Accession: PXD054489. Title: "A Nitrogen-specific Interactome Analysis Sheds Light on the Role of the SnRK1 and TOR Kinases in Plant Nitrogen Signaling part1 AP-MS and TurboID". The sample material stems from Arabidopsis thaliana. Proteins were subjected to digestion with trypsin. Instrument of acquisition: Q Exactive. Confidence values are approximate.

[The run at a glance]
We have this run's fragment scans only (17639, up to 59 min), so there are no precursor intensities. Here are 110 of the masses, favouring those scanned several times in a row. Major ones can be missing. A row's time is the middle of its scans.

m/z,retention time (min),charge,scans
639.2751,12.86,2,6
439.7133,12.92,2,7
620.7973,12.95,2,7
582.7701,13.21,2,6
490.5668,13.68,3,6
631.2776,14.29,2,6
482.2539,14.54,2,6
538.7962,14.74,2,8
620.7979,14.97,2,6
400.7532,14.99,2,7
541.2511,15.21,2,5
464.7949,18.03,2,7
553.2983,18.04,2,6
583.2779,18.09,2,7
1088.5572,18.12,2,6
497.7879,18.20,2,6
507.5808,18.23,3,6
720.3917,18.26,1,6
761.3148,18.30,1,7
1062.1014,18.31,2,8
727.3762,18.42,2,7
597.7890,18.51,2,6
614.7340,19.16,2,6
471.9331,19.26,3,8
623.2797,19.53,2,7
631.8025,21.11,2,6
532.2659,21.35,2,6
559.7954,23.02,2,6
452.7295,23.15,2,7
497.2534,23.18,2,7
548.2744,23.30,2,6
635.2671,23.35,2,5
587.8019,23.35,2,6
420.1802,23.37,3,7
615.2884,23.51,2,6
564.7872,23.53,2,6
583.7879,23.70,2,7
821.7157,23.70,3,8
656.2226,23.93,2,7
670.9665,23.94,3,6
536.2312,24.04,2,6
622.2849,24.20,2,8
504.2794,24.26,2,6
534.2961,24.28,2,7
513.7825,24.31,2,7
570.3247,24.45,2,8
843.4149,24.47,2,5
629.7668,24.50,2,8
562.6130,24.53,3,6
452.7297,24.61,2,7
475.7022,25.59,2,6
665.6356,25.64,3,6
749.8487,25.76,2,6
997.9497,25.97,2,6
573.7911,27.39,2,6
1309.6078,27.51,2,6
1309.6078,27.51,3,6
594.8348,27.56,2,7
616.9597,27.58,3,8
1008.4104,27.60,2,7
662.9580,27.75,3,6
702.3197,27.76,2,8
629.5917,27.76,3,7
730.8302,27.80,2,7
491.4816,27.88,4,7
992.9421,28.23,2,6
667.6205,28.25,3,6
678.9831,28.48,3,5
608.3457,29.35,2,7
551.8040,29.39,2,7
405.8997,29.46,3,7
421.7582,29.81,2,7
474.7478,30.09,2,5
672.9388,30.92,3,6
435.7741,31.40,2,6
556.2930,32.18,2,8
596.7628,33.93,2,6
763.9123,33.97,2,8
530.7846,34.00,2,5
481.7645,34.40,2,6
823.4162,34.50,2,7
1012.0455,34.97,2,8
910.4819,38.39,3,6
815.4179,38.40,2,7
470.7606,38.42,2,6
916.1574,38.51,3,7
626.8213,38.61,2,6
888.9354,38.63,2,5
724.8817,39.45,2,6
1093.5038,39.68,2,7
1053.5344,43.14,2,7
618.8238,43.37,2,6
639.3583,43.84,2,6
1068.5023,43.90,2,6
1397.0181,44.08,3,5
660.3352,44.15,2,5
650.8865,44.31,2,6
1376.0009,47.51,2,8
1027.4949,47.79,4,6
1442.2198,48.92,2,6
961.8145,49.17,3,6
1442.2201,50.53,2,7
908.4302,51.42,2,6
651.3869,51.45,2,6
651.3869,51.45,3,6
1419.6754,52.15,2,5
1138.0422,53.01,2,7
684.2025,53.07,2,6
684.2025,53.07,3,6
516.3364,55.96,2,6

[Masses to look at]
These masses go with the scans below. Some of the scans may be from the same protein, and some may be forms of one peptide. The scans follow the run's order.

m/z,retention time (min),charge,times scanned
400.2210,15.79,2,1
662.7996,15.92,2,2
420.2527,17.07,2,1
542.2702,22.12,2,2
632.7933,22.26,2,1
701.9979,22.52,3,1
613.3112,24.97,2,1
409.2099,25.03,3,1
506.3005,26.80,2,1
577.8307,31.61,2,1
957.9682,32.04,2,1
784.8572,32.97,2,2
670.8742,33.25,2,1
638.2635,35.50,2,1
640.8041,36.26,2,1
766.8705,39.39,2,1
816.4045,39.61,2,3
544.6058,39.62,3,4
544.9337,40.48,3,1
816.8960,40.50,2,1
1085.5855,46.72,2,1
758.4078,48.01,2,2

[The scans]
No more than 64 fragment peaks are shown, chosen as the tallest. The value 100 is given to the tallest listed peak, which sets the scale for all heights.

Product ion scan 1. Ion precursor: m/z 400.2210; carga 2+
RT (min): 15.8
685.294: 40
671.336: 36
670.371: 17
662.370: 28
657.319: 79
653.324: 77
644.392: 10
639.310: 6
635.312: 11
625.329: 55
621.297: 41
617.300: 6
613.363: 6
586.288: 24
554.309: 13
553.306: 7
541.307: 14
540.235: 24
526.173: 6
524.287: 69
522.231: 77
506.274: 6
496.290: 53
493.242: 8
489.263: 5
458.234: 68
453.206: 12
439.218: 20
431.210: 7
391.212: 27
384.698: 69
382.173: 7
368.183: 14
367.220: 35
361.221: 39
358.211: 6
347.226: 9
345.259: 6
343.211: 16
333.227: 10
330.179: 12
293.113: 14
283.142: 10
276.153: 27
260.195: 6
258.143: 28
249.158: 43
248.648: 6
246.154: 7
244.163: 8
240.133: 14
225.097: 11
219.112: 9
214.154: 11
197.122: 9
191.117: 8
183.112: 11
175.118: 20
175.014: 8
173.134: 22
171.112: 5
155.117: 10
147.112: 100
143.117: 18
Labelled peaks: 147.112 -> y1 +K; 260.195 -> y2 +I; 347.226 -> y3 +S; 662.370 -> y6 +SLD; 225.097 -> b2 +HS; 453.206 -> b4 +LD; 540.235 -> b5 +S; 653.324 -> b6 +I; 522.231 -> b5-H2O; 635.312 -> b6-H2O; 625.329 -> a6; 391.212 -> parent-H2O^2
Assignment: HSLDSIK
Probability: 50%
Other candidates: HSLDSLK, probability 50%
Source protein: Quinolinate synthase, chloroplastic (QS, Q9FGS4)

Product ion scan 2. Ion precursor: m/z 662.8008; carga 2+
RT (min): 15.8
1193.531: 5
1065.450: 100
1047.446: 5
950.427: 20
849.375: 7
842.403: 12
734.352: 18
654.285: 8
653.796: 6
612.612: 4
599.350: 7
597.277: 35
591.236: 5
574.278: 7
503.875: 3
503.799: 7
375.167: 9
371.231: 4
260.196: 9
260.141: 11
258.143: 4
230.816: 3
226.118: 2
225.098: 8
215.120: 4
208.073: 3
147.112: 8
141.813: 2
Labelled peaks: 147.112 -> y1 +K; 260.196 -> y2 +L; 734.352 -> y6; 849.375 -> y7 +D; 950.427 -> y8 +T; 1065.450 -> y9 +D; 597.277 -> y10^2 +K; 260.141 -> b2 +MK; 375.167 -> b3 +D; 591.236 -> b5 +TD; 371.231 -> y3-H2O; 1047.446 -> y9-H2O; 653.796 -> parent-H2O^2; 654.285 -> parent-NH3^2
Assignment: MKDTDSEEELK
Probability: 99%
Source protein: Calmodulin-1 (CAM1, P0DH95) (or a close relative)

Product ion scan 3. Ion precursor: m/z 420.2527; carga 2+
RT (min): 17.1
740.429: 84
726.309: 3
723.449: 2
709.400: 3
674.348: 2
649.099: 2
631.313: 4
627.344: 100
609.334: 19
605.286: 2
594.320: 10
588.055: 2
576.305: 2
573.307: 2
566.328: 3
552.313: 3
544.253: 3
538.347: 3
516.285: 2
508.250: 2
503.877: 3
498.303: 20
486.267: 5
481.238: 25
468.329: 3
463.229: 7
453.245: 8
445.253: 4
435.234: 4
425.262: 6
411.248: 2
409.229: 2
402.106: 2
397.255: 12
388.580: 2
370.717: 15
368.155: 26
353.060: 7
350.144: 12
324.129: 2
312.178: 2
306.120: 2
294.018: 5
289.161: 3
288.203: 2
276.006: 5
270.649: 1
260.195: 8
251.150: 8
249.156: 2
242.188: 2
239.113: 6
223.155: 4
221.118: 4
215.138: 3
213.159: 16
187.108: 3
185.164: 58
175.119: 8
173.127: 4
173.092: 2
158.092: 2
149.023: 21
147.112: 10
Labelled peaks: 147.112 -> y1 +K; 260.195 -> y2 +I; 397.255 -> y3 +H; 498.303 -> y4 +T; 627.344 -> y5 +E; 740.429 -> y6 +L; 370.717 -> y6^2; 213.159 -> b2 +VL; 609.334 -> y5-H2O; 185.164 -> a2; 411.248 -> parent-H2O^2; 223.155 -> int. HI-CO; 239.113 -> int. TH; 251.150 -> int. HI; 350.144 -> int. ETH-H2O; 368.155 -> int. ETH; 481.238 -> int. LETH
Assignment: VLETHIK
Probability: 99%
Source protein: hypothetical protein (AT9943_LOCUS613, A0A7G2DV64)

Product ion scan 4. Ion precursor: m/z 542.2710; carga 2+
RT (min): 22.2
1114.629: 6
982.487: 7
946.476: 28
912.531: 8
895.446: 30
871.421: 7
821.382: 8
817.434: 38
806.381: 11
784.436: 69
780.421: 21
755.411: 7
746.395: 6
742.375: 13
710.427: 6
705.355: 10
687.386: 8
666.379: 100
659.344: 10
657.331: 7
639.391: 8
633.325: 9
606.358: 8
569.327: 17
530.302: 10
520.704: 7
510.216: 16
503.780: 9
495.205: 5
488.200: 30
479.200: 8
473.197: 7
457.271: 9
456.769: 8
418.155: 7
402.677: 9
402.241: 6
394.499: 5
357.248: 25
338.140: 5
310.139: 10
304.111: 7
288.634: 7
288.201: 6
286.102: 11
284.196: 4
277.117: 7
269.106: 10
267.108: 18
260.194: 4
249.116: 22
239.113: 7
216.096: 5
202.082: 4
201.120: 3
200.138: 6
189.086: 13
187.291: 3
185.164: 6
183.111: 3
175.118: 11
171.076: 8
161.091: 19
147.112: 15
Labelled peaks: 147.112 -> y1 +K; 260.194 -> y2 +I; 357.248 -> y3 +P; 569.327 -> y5 +PD; 666.379 -> y6 +P; 780.421 -> y7 +N; 895.446 -> y8 +D; 982.487 -> y9 +S; 189.086 -> b2 +TS; 304.111 -> b3 +D; 418.155 -> b4 +N; 171.076 -> b2-H2O; 286.102 -> b3-H2O; 161.091 -> a2; 310.139 -> int. PPD
Assignment: TSDNPPDPIK
Probability: 99%
Source protein: Uncharacterized protein AT4g20720 (F21C20.70, Q9SVH5)

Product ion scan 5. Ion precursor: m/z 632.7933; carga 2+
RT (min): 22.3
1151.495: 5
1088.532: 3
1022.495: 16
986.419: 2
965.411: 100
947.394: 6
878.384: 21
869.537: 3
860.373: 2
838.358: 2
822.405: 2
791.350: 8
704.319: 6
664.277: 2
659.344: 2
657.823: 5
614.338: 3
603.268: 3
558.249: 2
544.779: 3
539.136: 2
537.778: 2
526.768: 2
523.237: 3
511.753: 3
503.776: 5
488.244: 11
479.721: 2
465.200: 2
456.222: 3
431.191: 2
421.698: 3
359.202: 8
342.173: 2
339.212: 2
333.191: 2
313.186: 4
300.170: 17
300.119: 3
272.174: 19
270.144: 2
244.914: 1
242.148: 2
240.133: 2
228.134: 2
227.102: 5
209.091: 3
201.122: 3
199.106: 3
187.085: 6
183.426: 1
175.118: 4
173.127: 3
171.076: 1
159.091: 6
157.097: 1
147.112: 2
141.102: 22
Labelled peaks: 175.118 -> y1 +R; 359.202 -> y3 +PS; 488.244 -> y4 +E; 603.268 -> y5 +D; 704.319 -> y6 +T; 791.350 -> y7 +S; 878.384 -> y8 +S; 965.411 -> y9 +S; 1151.495 -> y10 +W; 300.170 -> b2 +LW; 342.173 -> y3-NH3; 860.373 -> y8-H2O; 456.222 -> b4-H2O; 272.174 -> a2; 199.106 -> int. EP-CO; 209.091 -> int. EP-H2O; 227.102 -> int. EP; 159.091 -> Imm-W
Assignment: LWSSSTDEPSR
Probability: 99%
Source protein: Protein kinase and PP2C-like domain-containing protein (At2g40860/At2g40870, Q940A2)

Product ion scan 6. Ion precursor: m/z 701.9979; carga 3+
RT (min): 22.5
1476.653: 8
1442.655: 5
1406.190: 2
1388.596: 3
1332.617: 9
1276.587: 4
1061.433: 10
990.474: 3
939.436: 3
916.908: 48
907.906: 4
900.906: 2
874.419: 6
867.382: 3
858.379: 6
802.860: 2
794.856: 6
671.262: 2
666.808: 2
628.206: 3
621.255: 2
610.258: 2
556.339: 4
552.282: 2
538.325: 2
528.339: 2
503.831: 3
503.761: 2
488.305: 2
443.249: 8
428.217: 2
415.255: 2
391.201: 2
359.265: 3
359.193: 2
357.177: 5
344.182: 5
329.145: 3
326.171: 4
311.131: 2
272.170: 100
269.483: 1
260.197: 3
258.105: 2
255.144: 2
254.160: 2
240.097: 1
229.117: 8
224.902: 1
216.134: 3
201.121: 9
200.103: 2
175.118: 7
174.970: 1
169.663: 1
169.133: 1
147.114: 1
Labelled peaks: 175.118 -> y1 +R; 272.170 -> y2 +P; 1332.617 -> y11; 666.808 -> y11^2; 874.419 -> y15^2; 229.117 -> b2 +VE; 357.177 -> b3 +Q; 428.217 -> b4 +A; 1442.655 -> b13; 916.908 -> b16^2 +FKD; 254.160 -> y2-H2O; 255.144 -> y2-NH3; 907.906 -> b16-H2O^2; 201.121 -> a2; 200.103 -> int. QA; 216.134 -> int. SK; 326.171 -> int. PVE; 329.145 -> int. EQA; 391.201 -> int. DFK
Assignment: VEQAESKPVEDDDFKDPR
Probability: 90%
Source protein: Uncharacterized protein AT4g20720 (F21C20.70, Q9SVH5)

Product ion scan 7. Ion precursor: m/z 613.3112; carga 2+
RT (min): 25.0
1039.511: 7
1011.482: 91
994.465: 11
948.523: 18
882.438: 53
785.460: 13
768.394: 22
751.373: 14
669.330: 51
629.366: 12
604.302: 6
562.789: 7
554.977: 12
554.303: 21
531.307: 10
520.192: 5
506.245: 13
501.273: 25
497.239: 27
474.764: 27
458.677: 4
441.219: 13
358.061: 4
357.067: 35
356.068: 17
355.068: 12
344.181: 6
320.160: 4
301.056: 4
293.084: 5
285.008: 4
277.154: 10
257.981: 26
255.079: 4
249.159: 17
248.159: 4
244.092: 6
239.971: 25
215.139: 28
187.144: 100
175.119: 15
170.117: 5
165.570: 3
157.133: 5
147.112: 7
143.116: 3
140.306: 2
Labelled peaks: 175.119 -> y1 +R; 441.219 -> y3 +HE; 554.303 -> y4 +L; 669.330 -> y5 +D; 768.394 -> y6 +V; 882.438 -> y7 +N; 1011.482 -> y8 +E; 506.245 -> y8^2; 562.789 -> y9^2 +L; 215.139 -> b2 +TL; 344.181 -> b3 +E; 751.373 -> y6-NH3; 994.465 -> y8-NH3; 497.239 -> y8-H2O^2; 187.144 -> a2; 604.302 -> parent-H2O^2; 244.092 -> int. EN
Assignment: TLENVDLHER
Probability: 99%
Source protein: Protein ECERIFERUM 16 (CER16, F4K8S5)

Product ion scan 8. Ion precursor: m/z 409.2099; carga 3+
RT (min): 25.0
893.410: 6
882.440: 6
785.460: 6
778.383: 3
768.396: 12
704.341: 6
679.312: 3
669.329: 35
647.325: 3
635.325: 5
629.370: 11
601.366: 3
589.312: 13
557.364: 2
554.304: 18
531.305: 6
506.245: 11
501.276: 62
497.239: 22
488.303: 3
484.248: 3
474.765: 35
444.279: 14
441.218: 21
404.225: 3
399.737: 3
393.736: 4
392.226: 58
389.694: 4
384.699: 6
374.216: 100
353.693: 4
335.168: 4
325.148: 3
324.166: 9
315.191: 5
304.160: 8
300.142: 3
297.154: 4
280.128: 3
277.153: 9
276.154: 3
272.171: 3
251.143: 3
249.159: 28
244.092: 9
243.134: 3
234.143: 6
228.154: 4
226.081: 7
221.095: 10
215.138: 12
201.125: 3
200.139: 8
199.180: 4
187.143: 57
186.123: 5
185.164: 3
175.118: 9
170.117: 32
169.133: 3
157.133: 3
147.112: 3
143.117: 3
Same neutral mass as scan 7, in a different charge state and at about the same time. Shared peaks include scan 7's b2, y1, y3, y4, y5, y6, y7 and y8^2.
Labelled peaks: 175.118 -> y1 +R; 304.160 -> y2 +E; 441.218 -> y3 +H; 554.304 -> y4 +L; 669.329 -> y5 +D; 335.168 -> y5^2; 768.396 -> y6 +V; 384.699 -> y6^2; 882.440 -> y7 +N; 506.245 -> y8^2 +E; 215.138 -> b2 +TL; 497.239 -> y8-H2O^2; 187.143 -> a2
Assignment: TLENVDLHER
Probability: 99%
Source protein: Protein ECERIFERUM 16 (CER16, F4K8S5)

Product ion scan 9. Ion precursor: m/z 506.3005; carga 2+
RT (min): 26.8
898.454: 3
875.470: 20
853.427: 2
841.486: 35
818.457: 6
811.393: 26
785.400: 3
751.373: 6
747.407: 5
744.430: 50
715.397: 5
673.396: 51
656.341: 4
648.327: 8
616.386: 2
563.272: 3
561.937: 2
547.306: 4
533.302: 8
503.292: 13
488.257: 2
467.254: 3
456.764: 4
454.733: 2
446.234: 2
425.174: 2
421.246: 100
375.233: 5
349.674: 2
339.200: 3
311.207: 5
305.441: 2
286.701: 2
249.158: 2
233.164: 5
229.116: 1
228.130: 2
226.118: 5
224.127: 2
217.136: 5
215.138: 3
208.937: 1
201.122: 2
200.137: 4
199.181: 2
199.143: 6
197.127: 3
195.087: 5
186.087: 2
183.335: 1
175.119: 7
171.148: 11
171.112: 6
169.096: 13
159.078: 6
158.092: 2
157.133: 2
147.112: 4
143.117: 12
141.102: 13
Labelled peaks: 175.119 -> y1 +R; 375.233 -> y3 +VT; 503.292 -> y4 +Q; 673.396 -> y6 +GL; 744.430 -> y7 +A; 841.486 -> y8 +P; 421.246 -> y8^2; 456.764 -> y9^2 +A; 171.112 -> b2 +VA; 339.200 -> b4 +PA; 158.092 -> y1-NH3; 143.117 -> a2; 311.207 -> a4; 141.102 -> int. AP-CO; 169.096 -> int. AP; 201.122 -> int. VT; 226.118 -> int. PAG
Assignment: VAPAGLQVTR
Probability: 99%
Source protein: Protein kinase and PP2C-like domain-containing protein (At2g40860/At2g40870, Q940A2)

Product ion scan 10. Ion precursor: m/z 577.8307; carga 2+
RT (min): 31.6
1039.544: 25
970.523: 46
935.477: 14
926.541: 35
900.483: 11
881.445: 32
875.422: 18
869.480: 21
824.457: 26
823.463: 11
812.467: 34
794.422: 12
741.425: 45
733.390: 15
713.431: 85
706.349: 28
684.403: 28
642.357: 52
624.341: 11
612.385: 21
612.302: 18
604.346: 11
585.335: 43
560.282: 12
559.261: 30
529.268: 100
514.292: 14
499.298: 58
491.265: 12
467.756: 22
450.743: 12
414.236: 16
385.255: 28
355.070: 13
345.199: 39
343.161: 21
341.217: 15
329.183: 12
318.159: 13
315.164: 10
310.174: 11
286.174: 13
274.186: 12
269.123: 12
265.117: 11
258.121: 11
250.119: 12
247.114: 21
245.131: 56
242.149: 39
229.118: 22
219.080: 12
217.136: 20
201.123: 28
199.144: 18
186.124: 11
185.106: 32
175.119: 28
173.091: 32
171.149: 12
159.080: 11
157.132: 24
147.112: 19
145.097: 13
Labelled peaks: 147.112 -> y1 +K; 529.268 -> y5; 642.357 -> y6 +L; 741.425 -> y7 +V; 869.480 -> y8 +Q; 173.091 -> b2 +TA; 286.174 -> b3 +L; 414.236 -> b4 +Q; 145.097 -> a2; 269.123 -> int. PGN; 341.217 -> int. LQV
Assignment: TALQVLPGNNK
Probability: 90%
Source protein: hypothetical protein (AT9943_LOCUS19365, A0A7G2FD61)
Probable second peptide in the scan: VENVTLGPAVR, charge 2, m/z 577.83; its peaks: 175.119 -> y1; 229.118 -> b2; 274.186 -> y2; 343.161 -> b3; 499.298 -> y5; 612.385 -> y6; 713.431 -> y7; 926.541 -> y9

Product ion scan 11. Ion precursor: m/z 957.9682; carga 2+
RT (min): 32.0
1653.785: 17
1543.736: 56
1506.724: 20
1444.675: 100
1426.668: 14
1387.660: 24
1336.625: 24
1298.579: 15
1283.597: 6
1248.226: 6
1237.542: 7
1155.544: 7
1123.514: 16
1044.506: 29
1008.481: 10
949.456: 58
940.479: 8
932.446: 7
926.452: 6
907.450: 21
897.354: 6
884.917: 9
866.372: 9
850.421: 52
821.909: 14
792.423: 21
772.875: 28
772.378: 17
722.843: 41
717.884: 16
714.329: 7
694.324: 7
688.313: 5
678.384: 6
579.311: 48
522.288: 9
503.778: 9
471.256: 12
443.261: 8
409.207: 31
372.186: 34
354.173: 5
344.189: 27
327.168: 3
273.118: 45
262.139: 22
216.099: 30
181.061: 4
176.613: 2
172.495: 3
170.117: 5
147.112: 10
Labelled peaks: 147.112 -> y1 +K; 262.139 -> y2 +D; 409.207 -> y3 +F; 522.288 -> y4 +L; 579.311 -> y5 +G; 678.384 -> y6 +V; 792.423 -> y7 +N; 907.450 -> y8 +D; 1044.506 -> y9 +H; 1387.660 -> y12 +SQQ; 694.324 -> y12^2; 1444.675 -> y13 +G; 722.843 -> y13^2; 1543.736 -> y14 +V; 772.378 -> y14^2; 821.909 -> y15^2 +V; 850.421 -> y16^2 +G; 216.099 -> b2 +SQ; 273.118 -> b3 +G; 372.186 -> b4 +V; 471.256 -> b5 +V; 1008.481 -> b10; 1123.514 -> b11 +D; 1237.542 -> b12 +N; 1336.625 -> b13 +V; 1506.724 -> b15 +GL; 1653.785 -> b16 +F; 884.917 -> b17^2 +D; 1155.544 -> y10-NH3; 1283.597 -> y11-NH3; 1426.668 -> y13-H2O; 714.329 -> y13-NH3^2; 354.173 -> b4-H2O; 688.313 -> b14-H2O^2; 344.189 -> a4; 443.261 -> a5; 949.456 -> parent-NH3^2; 772.875 -> y14^2+i
Assignment: SQGVVGSQQHDNVGLFDK
Probability: 99%
Source protein: Uncharacterized protein AT4g20720 (F21C20.70, Q9SVH5)

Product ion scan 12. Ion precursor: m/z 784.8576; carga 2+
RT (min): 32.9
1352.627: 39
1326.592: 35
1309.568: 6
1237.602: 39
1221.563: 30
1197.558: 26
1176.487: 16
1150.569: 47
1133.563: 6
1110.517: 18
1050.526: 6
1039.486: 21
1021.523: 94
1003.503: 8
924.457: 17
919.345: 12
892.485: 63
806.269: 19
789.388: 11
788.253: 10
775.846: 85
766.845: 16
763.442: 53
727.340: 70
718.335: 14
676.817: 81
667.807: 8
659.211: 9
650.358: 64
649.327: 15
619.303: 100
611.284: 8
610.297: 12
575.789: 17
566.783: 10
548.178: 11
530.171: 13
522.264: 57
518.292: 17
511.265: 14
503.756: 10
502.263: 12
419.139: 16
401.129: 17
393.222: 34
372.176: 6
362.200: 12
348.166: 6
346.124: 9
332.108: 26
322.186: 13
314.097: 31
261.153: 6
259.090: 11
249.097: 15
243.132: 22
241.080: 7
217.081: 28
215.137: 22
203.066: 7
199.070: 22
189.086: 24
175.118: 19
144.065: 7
Labelled peaks: 175.118 -> y1 +R; 322.186 -> y2 +F; 393.222 -> y3 +A; 522.264 -> y4 +E; 650.358 -> y5 +K; 763.442 -> y6 +L; 892.485 -> y7 +E; 1021.523 -> y8 +E; 511.265 -> y8^2; 1150.569 -> y9 +E; 575.789 -> y9^2; 1237.602 -> y10 +S; 619.303 -> y10^2; 1352.627 -> y11 +D; 676.817 -> y11^2; 727.340 -> y12^2 +T; 217.081 -> b2 +DT; 332.108 -> b3 +D; 419.139 -> b4 +S; 548.178 -> b5 +E; 806.269 -> b7 +EE; 919.345 -> b8 +L; 1176.487 -> b10 +KE; 502.263 -> y8-H2O^2; 566.783 -> y9-H2O^2; 610.297 -> y10-H2O^2; 667.807 -> y11-H2O^2; 718.335 -> y12-H2O^2; 199.070 -> b2-H2O; 314.097 -> b3-H2O; 401.129 -> b4-H2O; 530.171 -> b5-H2O; 659.211 -> b6-H2O; 788.253 -> b7-H2O; 189.086 -> a2; 775.846 -> parent-H2O^2; 203.066 -> int. DS; 215.137 -> int. EL-CO; 241.080 -> int. EE-H2O; 243.132 -> int. EL; 259.090 -> int. EE; 346.124 -> int. SEE; 372.176 -> int. EEL
Assignment: DTDSEEELKEAFR
Probability: 99%
Source protein: Calmodulin-1 (CAM1, P0DH95) (or a close relative)

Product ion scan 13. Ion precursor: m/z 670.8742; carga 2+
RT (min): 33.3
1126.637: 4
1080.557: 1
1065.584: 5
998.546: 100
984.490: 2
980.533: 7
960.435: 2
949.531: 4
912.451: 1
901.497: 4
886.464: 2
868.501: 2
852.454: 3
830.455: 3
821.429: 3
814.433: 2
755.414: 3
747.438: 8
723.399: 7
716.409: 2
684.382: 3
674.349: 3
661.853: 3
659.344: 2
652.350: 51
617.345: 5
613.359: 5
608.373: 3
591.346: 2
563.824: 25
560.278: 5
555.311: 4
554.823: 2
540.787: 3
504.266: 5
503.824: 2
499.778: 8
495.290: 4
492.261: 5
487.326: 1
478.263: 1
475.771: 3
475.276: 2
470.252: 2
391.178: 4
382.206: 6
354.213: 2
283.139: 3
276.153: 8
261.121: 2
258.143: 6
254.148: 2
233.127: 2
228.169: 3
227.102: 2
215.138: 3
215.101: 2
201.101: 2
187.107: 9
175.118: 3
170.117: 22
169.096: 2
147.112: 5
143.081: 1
Labelled peaks: 147.112 -> y1 +K; 276.153 -> y2 +E; 391.178 -> y3 +D; 504.266 -> y4 +L; 617.345 -> y5 +L; 716.409 -> y6 +V; 830.455 -> y7 +N; 901.497 -> y8 +A; 998.546 -> y9 +P; 499.778 -> y9^2; 1126.637 -> y10 +K; 563.824 -> y10^2; 613.359 -> y11^2 +V; 215.101 -> b2 +DV; 1065.584 -> b10; 258.143 -> y2-H2O; 980.533 -> y9-H2O; 554.823 -> y10-H2O^2; 555.311 -> y10-NH3^2; 187.107 -> a2; 169.096 -> int. PA; 228.169 -> int. VK; 283.139 -> int. PAN; 382.206 -> int. PANV; 495.290 -> int. PANVL; 608.373 -> int. PANVLL
Assignment: DVKPANVLLDEK
Probability: 99%
Source protein: Protein kinase and PP2C-like domain-containing protein (At2g40860/At2g40870, Q940A2)

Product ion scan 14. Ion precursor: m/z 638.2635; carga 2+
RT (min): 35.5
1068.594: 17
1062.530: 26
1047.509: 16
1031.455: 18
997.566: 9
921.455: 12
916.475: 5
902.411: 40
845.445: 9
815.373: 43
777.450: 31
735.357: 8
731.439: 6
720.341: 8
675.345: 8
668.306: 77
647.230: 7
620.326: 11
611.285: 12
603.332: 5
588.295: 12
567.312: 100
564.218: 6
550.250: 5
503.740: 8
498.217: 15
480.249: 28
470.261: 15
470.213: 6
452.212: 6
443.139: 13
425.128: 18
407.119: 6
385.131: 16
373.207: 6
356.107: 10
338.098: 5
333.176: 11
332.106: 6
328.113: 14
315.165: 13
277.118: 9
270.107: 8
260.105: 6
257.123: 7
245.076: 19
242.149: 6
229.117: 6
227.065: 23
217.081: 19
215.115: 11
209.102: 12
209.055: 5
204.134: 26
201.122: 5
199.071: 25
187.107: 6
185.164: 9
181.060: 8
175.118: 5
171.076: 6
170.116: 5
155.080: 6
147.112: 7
Labelled peaks: 147.112 -> y1 +K; 204.134 -> y2 +G; 333.176 -> y3 +E; 480.249 -> y4 +F; 611.285 -> y5 +M; 668.306 -> y6 +G; 815.373 -> y7 +F; 902.411 -> y8 +S; 1031.455 -> y9 +E; 245.076 -> b2 +ED; 187.107 -> y2-NH3; 315.165 -> y3-H2O; 227.065 -> b2-H2O; 356.107 -> b3-H2O; 443.139 -> b4-H2O; 647.230 -> b6-H2O; 217.081 -> a2; 277.118 -> int. FE; 332.106 -> int. DES
Assignment: EDESFGMFEGK
Probability: 99%
Source protein: Uncharacterized protein AT4g20720 (F21C20.70, Q9SVH5)

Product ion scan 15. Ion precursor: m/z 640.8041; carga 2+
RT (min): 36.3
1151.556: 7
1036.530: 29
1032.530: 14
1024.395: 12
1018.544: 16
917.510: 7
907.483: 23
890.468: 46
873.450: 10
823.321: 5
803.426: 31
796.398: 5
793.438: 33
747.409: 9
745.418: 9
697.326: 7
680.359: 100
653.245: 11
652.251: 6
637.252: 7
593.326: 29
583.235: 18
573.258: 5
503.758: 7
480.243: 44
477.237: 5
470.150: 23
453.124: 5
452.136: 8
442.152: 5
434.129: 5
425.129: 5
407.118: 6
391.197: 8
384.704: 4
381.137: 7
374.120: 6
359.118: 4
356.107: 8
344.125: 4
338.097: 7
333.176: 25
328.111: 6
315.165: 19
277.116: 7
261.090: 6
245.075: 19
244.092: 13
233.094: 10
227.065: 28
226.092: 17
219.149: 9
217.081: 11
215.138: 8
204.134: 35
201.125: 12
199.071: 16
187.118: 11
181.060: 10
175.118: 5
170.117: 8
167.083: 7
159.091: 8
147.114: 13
Labelled peaks: 147.114 -> y1 +K; 204.134 -> y2 +G; 333.176 -> y3 +E; 480.243 -> y4 +F; 593.326 -> y5 +L; 680.359 -> y6 +S; 793.438 -> y7 +L; 907.483 -> y8 +N; 1036.530 -> y9 +E; 1151.556 -> y10 +D; 245.075 -> b2 +ED; 374.120 -> b3 +E; 315.165 -> y3-H2O; 890.468 -> y8-NH3; 227.065 -> b2-H2O; 356.107 -> b3-H2O; 470.150 -> b4-H2O; 583.235 -> b5-H2O; 217.081 -> a2; 244.092 -> int. EN; 277.116 -> int. FE; 359.118 -> int. DEN
Assignment: EDENLSLFEGK
Probability: 99%
Source protein: Uncharacterized protein AT4g20720 (F21C20.70, Q9SVH5)

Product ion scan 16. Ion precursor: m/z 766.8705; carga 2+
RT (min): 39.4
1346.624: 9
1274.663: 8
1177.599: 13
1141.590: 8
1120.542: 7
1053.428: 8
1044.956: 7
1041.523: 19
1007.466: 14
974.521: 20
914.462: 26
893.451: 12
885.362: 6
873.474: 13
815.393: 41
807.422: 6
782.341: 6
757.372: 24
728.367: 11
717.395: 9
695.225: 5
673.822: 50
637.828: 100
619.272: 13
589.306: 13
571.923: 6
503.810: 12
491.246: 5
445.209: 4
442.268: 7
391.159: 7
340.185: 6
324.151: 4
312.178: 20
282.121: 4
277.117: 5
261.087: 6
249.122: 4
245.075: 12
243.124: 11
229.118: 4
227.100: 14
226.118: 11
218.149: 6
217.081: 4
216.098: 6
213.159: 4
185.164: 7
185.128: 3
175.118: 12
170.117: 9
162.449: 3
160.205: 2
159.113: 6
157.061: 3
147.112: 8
Labelled peaks: 175.118 -> y1 +R; 312.178 -> y2 +H; 728.367 -> y6; 815.393 -> y7 +S; 914.462 -> y8 +V; 1141.590 -> y10 +NL; 245.075 -> b2 +DE; 619.272 -> b5 +FNL; 217.081 -> a2; 391.159 -> int. EFN
Assignment: DEFNLVSSTIDHR
Probability: 99%
Source protein: Isoform 1 of SNF1-related protein kinase catalytic subunit alpha KIN10 (KIN10, Q38997-1)

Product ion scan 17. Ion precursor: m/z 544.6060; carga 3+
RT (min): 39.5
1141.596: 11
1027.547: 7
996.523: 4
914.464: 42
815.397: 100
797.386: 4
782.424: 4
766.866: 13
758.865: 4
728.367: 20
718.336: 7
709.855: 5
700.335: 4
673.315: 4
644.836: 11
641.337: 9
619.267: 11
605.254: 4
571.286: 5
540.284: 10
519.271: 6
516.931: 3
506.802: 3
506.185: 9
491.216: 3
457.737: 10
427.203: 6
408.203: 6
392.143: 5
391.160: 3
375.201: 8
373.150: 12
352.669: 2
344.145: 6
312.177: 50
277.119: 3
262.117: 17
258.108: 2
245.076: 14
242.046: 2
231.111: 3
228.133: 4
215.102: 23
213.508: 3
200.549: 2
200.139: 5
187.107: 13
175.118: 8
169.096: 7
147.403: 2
Relative to scan 16, the neutral mass is about 99.07 Da heavier. The peaks in common include scan 16's y1, y2, y6, y7, y8 and y10. Shifted by that mass: that scan's b2 to 344.145 (b3 here), b5 to 718.336 (b6 here).
Labelled peaks: 175.118 -> y1 +R; 312.177 -> y2 +H; 427.203 -> y3 +D; 540.284 -> y4 +I; 641.337 -> y5 +T; 728.367 -> y6 +S; 815.397 -> y7 +S; 408.203 -> y7^2; 914.464 -> y8 +V; 457.737 -> y8^2; 1027.547 -> y9 +L; 1141.596 -> y10 +N; 644.836 -> y11^2 +F; 766.866 -> y13^2 +DE; 215.102 -> b2 +VD; 344.145 -> b3 +E; 491.216 -> b4 +F; 605.254 -> b5 +N; 718.336 -> b6 +L; 797.386 -> y7-H2O; 700.335 -> b6-H2O; 187.107 -> a2; 200.139 -> int. NL-CO; 228.133 -> int. NL; 245.076 -> int. DE; 262.117 -> int. FN; 277.119 -> int. EF; 373.150 -> int. EFN-H2O; 375.201 -> int. FNL; 391.160 -> int. EFN; 392.143 -> int. DEF; 506.185 -> int. DEFN
Assignment: VDEFNLVSSTIDHR
Probability: 99%
Source protein: Isoform 1 of SNF1-related protein kinase catalytic subunit alpha KIN10 (KIN10, Q38997-1)

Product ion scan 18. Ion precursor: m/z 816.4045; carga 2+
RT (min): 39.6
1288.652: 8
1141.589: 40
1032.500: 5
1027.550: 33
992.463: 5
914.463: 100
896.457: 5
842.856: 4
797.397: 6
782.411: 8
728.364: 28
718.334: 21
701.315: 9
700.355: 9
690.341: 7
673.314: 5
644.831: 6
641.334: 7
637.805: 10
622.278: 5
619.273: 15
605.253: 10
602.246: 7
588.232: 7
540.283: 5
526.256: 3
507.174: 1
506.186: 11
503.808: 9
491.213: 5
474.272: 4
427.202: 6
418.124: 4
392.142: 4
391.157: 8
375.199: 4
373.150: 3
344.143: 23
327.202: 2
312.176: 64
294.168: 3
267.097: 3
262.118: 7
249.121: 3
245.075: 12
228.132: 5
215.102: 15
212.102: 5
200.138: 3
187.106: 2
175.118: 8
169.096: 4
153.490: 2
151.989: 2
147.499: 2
The same neutral mass as scan 17, at another charge and at about the same time. Recurring here: that scan's y3, y4, y5, y6, y8, y9, y10 and y11^2.
Labelled peaks: 175.118 -> y1 +R; 312.176 -> y2 +H; 427.202 -> y3 +D; 540.283 -> y4 +I; 641.334 -> y5 +T; 728.364 -> y6 +S; 914.463 -> y8 +VS; 1027.550 -> y9 +L; 1141.589 -> y10 +N; 1288.652 -> y11 +F; 644.831 -> y11^2; 215.102 -> b2 +VD; 344.143 -> b3 +E; 491.213 -> b4 +F; 605.253 -> b5 +N; 718.334 -> b6 +L; 294.168 -> y2-H2O; 896.457 -> y8-H2O; 588.232 -> b5-NH3; 701.315 -> b6-NH3; 187.106 -> a2; 690.341 -> a6; 200.138 -> int. NL-CO; 228.132 -> int. NL; 245.075 -> int. DE; 262.118 -> int. FN; 327.202 -> int. NLV; 373.150 -> int. EFN-H2O; 375.199 -> int. FNL; 391.157 -> int. EFN; 392.142 -> int. DEF; 474.272 -> int. FNLV; 506.186 -> int. DEFN
Assignment: VDEFNLVSSTIDHR
Probability: 99%
Source protein: Isoform 1 of SNF1-related protein kinase catalytic subunit alpha KIN10 (KIN10, Q38997-1)

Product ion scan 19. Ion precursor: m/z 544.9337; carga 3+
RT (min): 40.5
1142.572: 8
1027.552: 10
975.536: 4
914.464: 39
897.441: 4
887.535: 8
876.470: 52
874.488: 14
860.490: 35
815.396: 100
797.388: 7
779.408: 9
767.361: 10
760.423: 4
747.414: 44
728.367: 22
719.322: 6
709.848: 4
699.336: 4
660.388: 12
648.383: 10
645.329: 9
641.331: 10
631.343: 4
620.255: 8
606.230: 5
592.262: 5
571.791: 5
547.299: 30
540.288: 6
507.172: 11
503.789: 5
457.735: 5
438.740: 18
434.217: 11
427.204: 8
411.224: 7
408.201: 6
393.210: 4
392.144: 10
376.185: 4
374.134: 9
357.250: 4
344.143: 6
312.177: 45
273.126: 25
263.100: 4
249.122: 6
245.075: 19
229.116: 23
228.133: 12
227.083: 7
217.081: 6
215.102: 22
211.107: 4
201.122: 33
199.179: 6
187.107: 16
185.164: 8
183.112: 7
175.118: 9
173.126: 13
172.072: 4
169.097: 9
Against scan 17, the neutral mass is about 0.98 Da heavier. Recurring here: that scan's y4, y5, y6, y7, y7^2, y8, y8^2 and y9. Moved by the same mass, divided by the ion's charge: scan 17's b5 to 606.230, b6 to 719.322, y10 to 1142.572, y11^2 to 645.329, y13^2 to 767.361.
Labelled peaks: 175.118 -> y1 +R; 312.177 -> y2 +H; 427.204 -> y3 +D; 540.288 -> y4 +I; 641.331 -> y5 +T; 728.367 -> y6 +S; 815.396 -> y7 +S; 408.201 -> y7^2; 914.464 -> y8 +V; 457.735 -> y8^2; 1027.552 -> y9 +L; 1142.572 -> y10 +N[+0.9840]; 571.791 -> y10^2; 645.329 -> y11^2 +F; 709.848 -> y12^2 +E; 767.361 -> y13^2 +D; 215.102 -> b2 +VD; 344.143 -> b3 +E; 606.230 -> b5 +FN[+0.9840]; 719.322 -> b6 +L; 797.388 -> y7-H2O; 897.441 -> y8-NH3; 187.107 -> a2; 201.122 -> int. N[+0.9840]L-CO; 217.081 -> int. DE-CO; 229.116 -> int. N[+0.9840]L; 245.075 -> int. DE; 263.100 -> int. FN[+0.9840]; 374.134 -> int. DEF-H2O; 376.185 -> int. FN[+0.9840]L; 392.144 -> int. DEF; 507.172 -> int. DEFN[+0.9840]
Assignment: VDEFN[+0.9840]LVSSTIDHR
Probability: 99%
Source protein: Isoform 1 of SNF1-related protein kinase catalytic subunit alpha KIN10 (KIN10, Q38997-1)

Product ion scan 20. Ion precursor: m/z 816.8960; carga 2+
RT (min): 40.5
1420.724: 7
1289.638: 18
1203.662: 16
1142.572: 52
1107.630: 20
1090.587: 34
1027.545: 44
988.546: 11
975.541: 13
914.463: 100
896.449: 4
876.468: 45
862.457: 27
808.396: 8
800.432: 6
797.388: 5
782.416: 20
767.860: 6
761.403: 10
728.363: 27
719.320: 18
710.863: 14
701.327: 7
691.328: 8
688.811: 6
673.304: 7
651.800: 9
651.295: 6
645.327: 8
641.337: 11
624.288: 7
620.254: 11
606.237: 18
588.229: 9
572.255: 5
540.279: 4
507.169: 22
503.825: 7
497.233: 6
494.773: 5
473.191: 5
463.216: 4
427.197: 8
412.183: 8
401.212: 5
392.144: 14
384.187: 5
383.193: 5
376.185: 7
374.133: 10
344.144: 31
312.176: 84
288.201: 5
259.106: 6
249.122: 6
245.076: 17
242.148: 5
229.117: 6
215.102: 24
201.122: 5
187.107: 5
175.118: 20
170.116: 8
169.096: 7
The same neutral mass as scan 19, in a different charge state and at about the same time. The peaks in common include scan 19's y3, y4, y5, y6, y8, y9, y10 and y11^2.
Labelled peaks: 175.118 -> y1 +R; 312.176 -> y2 +H; 427.197 -> y3 +D; 540.279 -> y4 +I; 641.337 -> y5 +T; 728.363 -> y6 +S; 914.463 -> y8 +VS; 1027.545 -> y9 +L; 1142.572 -> y10 +N[+0.9840]; 1289.638 -> y11 +F; 645.327 -> y11^2; 215.102 -> b2 +VD; 344.144 -> b3 +E; 606.237 -> b5 +FN[+0.9840]; 719.320 -> b6 +L; 797.388 -> y7-H2O; 896.449 -> y8-H2O; 701.327 -> y12-NH3^2; 588.229 -> b5-H2O; 187.107 -> a2; 691.328 -> a6; 201.122 -> int. N[+0.9840]L-CO; 229.117 -> int. N[+0.9840]L; 245.076 -> int. DE; 374.133 -> int. DEF-H2O; 376.185 -> int. FN[+0.9840]L; 392.144 -> int. DEF; 507.169 -> int. DEFN[+0.9840]
Assignment: VDEFN[+0.9840]LVSSTIDHR
Probability: 99%
Source protein: Isoform 1 of SNF1-related protein kinase catalytic subunit alpha KIN10 (KIN10, Q38997-1)

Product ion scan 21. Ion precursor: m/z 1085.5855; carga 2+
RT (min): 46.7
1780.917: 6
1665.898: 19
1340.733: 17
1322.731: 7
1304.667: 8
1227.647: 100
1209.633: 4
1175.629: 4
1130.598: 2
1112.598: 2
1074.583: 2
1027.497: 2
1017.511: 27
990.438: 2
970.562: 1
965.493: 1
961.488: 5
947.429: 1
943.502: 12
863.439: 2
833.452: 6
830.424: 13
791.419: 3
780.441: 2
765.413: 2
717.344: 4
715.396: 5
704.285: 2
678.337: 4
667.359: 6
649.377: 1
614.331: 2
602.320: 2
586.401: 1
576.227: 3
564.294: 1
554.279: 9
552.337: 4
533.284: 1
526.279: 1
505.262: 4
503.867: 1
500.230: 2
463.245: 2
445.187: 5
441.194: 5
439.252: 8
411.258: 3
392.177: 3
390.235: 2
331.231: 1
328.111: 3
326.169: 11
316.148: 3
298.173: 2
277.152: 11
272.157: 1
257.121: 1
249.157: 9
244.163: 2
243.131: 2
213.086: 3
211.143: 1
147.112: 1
Labelled peaks: 147.112 -> y1 +K; 463.245 -> y4 +SQT; 564.294 -> y5 +T; 678.337 -> y6 +N; 791.419 -> y7 +L; 1017.511 -> y9 +PE; 1130.598 -> y10 +L; 1227.647 -> y11 +P; 614.331 -> y11^2; 1340.733 -> y12 +L; 1665.898 -> y15 +PDL; 833.452 -> y15^2; 1780.917 -> y16 +D; 277.152 -> b2 +LY; 390.235 -> b3 +I; 505.262 -> b4 +D; 602.320 -> b5 +P; 717.344 -> b6 +D; 830.424 -> b7 +L; 943.502 -> b8 +L; 1209.633 -> y11-H2O; 1322.731 -> y12-H2O; 249.157 -> a2; 211.143 -> int. LP; 213.086 -> int. DP; 243.131 -> int. EL; 326.169 -> int. IDP; 328.111 -> int. DPD; 392.177 -> int. YID; 439.252 -> int. PDLL; 441.194 -> int. IDPD
Assignment: LYIDPDLLPLPELNTSQTK
Probability: 99%
Source protein: Protein ECERIFERUM 16 (CER16, F4K8S5)
Probable second peptide in the scan: SDLEMQYETLQEELMALK, charge 2, m/z 1086.01; its peaks: 316.148 -> b3; 331.231 -> y3; 445.187 -> b4; 576.227 -> b5; 704.285 -> b6; 961.488 -> y8; 1074.583 -> y9; 1175.629 -> y10; 1304.667 -> y11

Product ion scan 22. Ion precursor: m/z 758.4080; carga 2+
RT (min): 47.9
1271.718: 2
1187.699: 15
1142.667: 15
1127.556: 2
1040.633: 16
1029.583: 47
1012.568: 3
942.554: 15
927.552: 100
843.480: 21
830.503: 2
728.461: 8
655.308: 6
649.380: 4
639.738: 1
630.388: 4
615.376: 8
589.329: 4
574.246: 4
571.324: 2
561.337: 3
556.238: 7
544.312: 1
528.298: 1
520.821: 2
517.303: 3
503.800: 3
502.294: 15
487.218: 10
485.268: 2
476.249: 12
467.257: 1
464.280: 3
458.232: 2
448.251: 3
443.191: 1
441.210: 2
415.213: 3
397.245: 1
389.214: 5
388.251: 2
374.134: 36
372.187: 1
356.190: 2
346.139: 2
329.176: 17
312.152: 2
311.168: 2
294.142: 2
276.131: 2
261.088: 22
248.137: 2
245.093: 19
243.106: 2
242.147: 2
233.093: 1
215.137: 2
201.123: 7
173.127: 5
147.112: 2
Labelled peaks: 147.112 -> y1 +K; 388.251 -> y3 +QL; 502.294 -> y4 +N; 615.376 -> y5 +I; 728.461 -> y6 +L; 843.480 -> y7 +D; 942.554 -> y8 +V; 1029.583 -> y9 +S; 1142.667 -> y10 +I; 1271.718 -> y11 +E; 245.093 -> b2 +[+42.0106]-AM; 374.134 -> b3 +E; 487.218 -> b4 +I; 574.246 -> b5 +S; 485.268 -> y4-NH3; 556.238 -> b5-H2O; 655.308 -> b6-H2O; 346.139 -> a3; 233.093 -> int. ME-CO; 242.147 -> int. QL; 243.106 -> int. NQ; 261.088 -> int. ME; 356.190 -> int. INQ; 415.213 -> int. ISVD
Assignment: [+42.0106]-AMEISVDLINQLK
Probability: 99%
Source protein: Uncharacterized protein AT4g20720 (F21C20.70, Q9SVH5)
Probable second peptide in the scan: SLQFLPSIISAALR, charge 2, m/z 758.45; its peaks: 201.123 -> b2; 329.176 -> b3; 476.249 -> b4; 517.303 -> y5; 589.329 -> b5; 630.388 -> y6; 830.503 -> y8; 927.552 -> y9; 1040.633 -> y10; 1187.699 -> y11

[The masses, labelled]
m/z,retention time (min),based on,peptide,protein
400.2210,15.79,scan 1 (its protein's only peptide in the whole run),HSLDSIK (I or L uncertain),QS (rests on one peptide)
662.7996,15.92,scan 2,MKDTDSEEELK,CAM1 (or a close relative)
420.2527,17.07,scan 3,VLETHIK,hypothetical protein (A0A7G2DV64)
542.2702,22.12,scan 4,TSDNPPDPIK,F21C20.70
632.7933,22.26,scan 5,LWSSSTDEPSR,At2g40860/At2g40870
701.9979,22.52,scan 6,VEQAESKPVEDDDFKDPR,F21C20.70
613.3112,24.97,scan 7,TLENVDLHER,CER16
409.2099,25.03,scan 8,TLENVDLHER,CER16
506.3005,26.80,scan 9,VAPAGLQVTR,At2g40860/At2g40870
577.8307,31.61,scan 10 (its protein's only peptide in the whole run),TALQVLPGNNK,hypothetical protein (A0A7G2FD61) (rests on one peptide)
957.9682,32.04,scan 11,SQGVVGSQQHDNVGLFDK,F21C20.70
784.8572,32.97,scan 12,DTDSEEELKEAFR,CAM1 (or a close relative)
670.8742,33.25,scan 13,DVKPANVLLDEK,At2g40860/At2g40870
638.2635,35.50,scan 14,EDESFGMFEGK,F21C20.70
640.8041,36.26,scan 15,EDENLSLFEGK,F21C20.70
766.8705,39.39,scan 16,DEFNLVSSTIDHR,KIN10
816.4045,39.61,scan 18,VDEFNLVSSTIDHR,KIN10
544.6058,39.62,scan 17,VDEFNLVSSTIDHR,KIN10
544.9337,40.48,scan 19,VDEFN[+0.9840]LVSSTIDHR,KIN10
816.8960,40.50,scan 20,VDEFN[+0.9840]LVSSTIDHR,KIN10
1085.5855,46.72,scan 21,LYIDPDLLPLPELNTSQTK,CER16
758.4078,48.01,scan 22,[+42.0106]-AMEISVDLINQLK,F21C20.70

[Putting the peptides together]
- Scans 2 and 12: 2 peptides of Calmodulin-1 (CAM1, P0DH95). These scans cover residues 77-91 of its 149 residues. Each could also come from a close relative.
- Scans 4, 6, 11, 14, 15 and 22: 6 peptides of Uncharacterized protein AT4g20720 (F21C20.70, Q9SVH5). These scans cover residues 31-43, 110-119, 215-232, 242-259, 309-319 and 371-381 of its 758 residues.
- Scans 5, 9 and 13: 3 peptides of Protein kinase and PP2C-like domain-containing protein (At2g40860/At2g40870, Q940A2). These scans cover residues 149-160, 376-386 and 556-565 of its 658 residues.
- Scans 7, 8 and 21: 2 peptides of Protein ECERIFERUM 16 (CER16, F4K8S5). These scans cover residues 175-203 of its 355 residues.
- Scans 16, 17, 18, 19 and 20: 2 peptides of Isoform 1 of SNF1-related protein kinase catalytic subunit alpha KIN10 (KIN10, Q38997-1). These scans cover residues 5-18 of its 535 residues.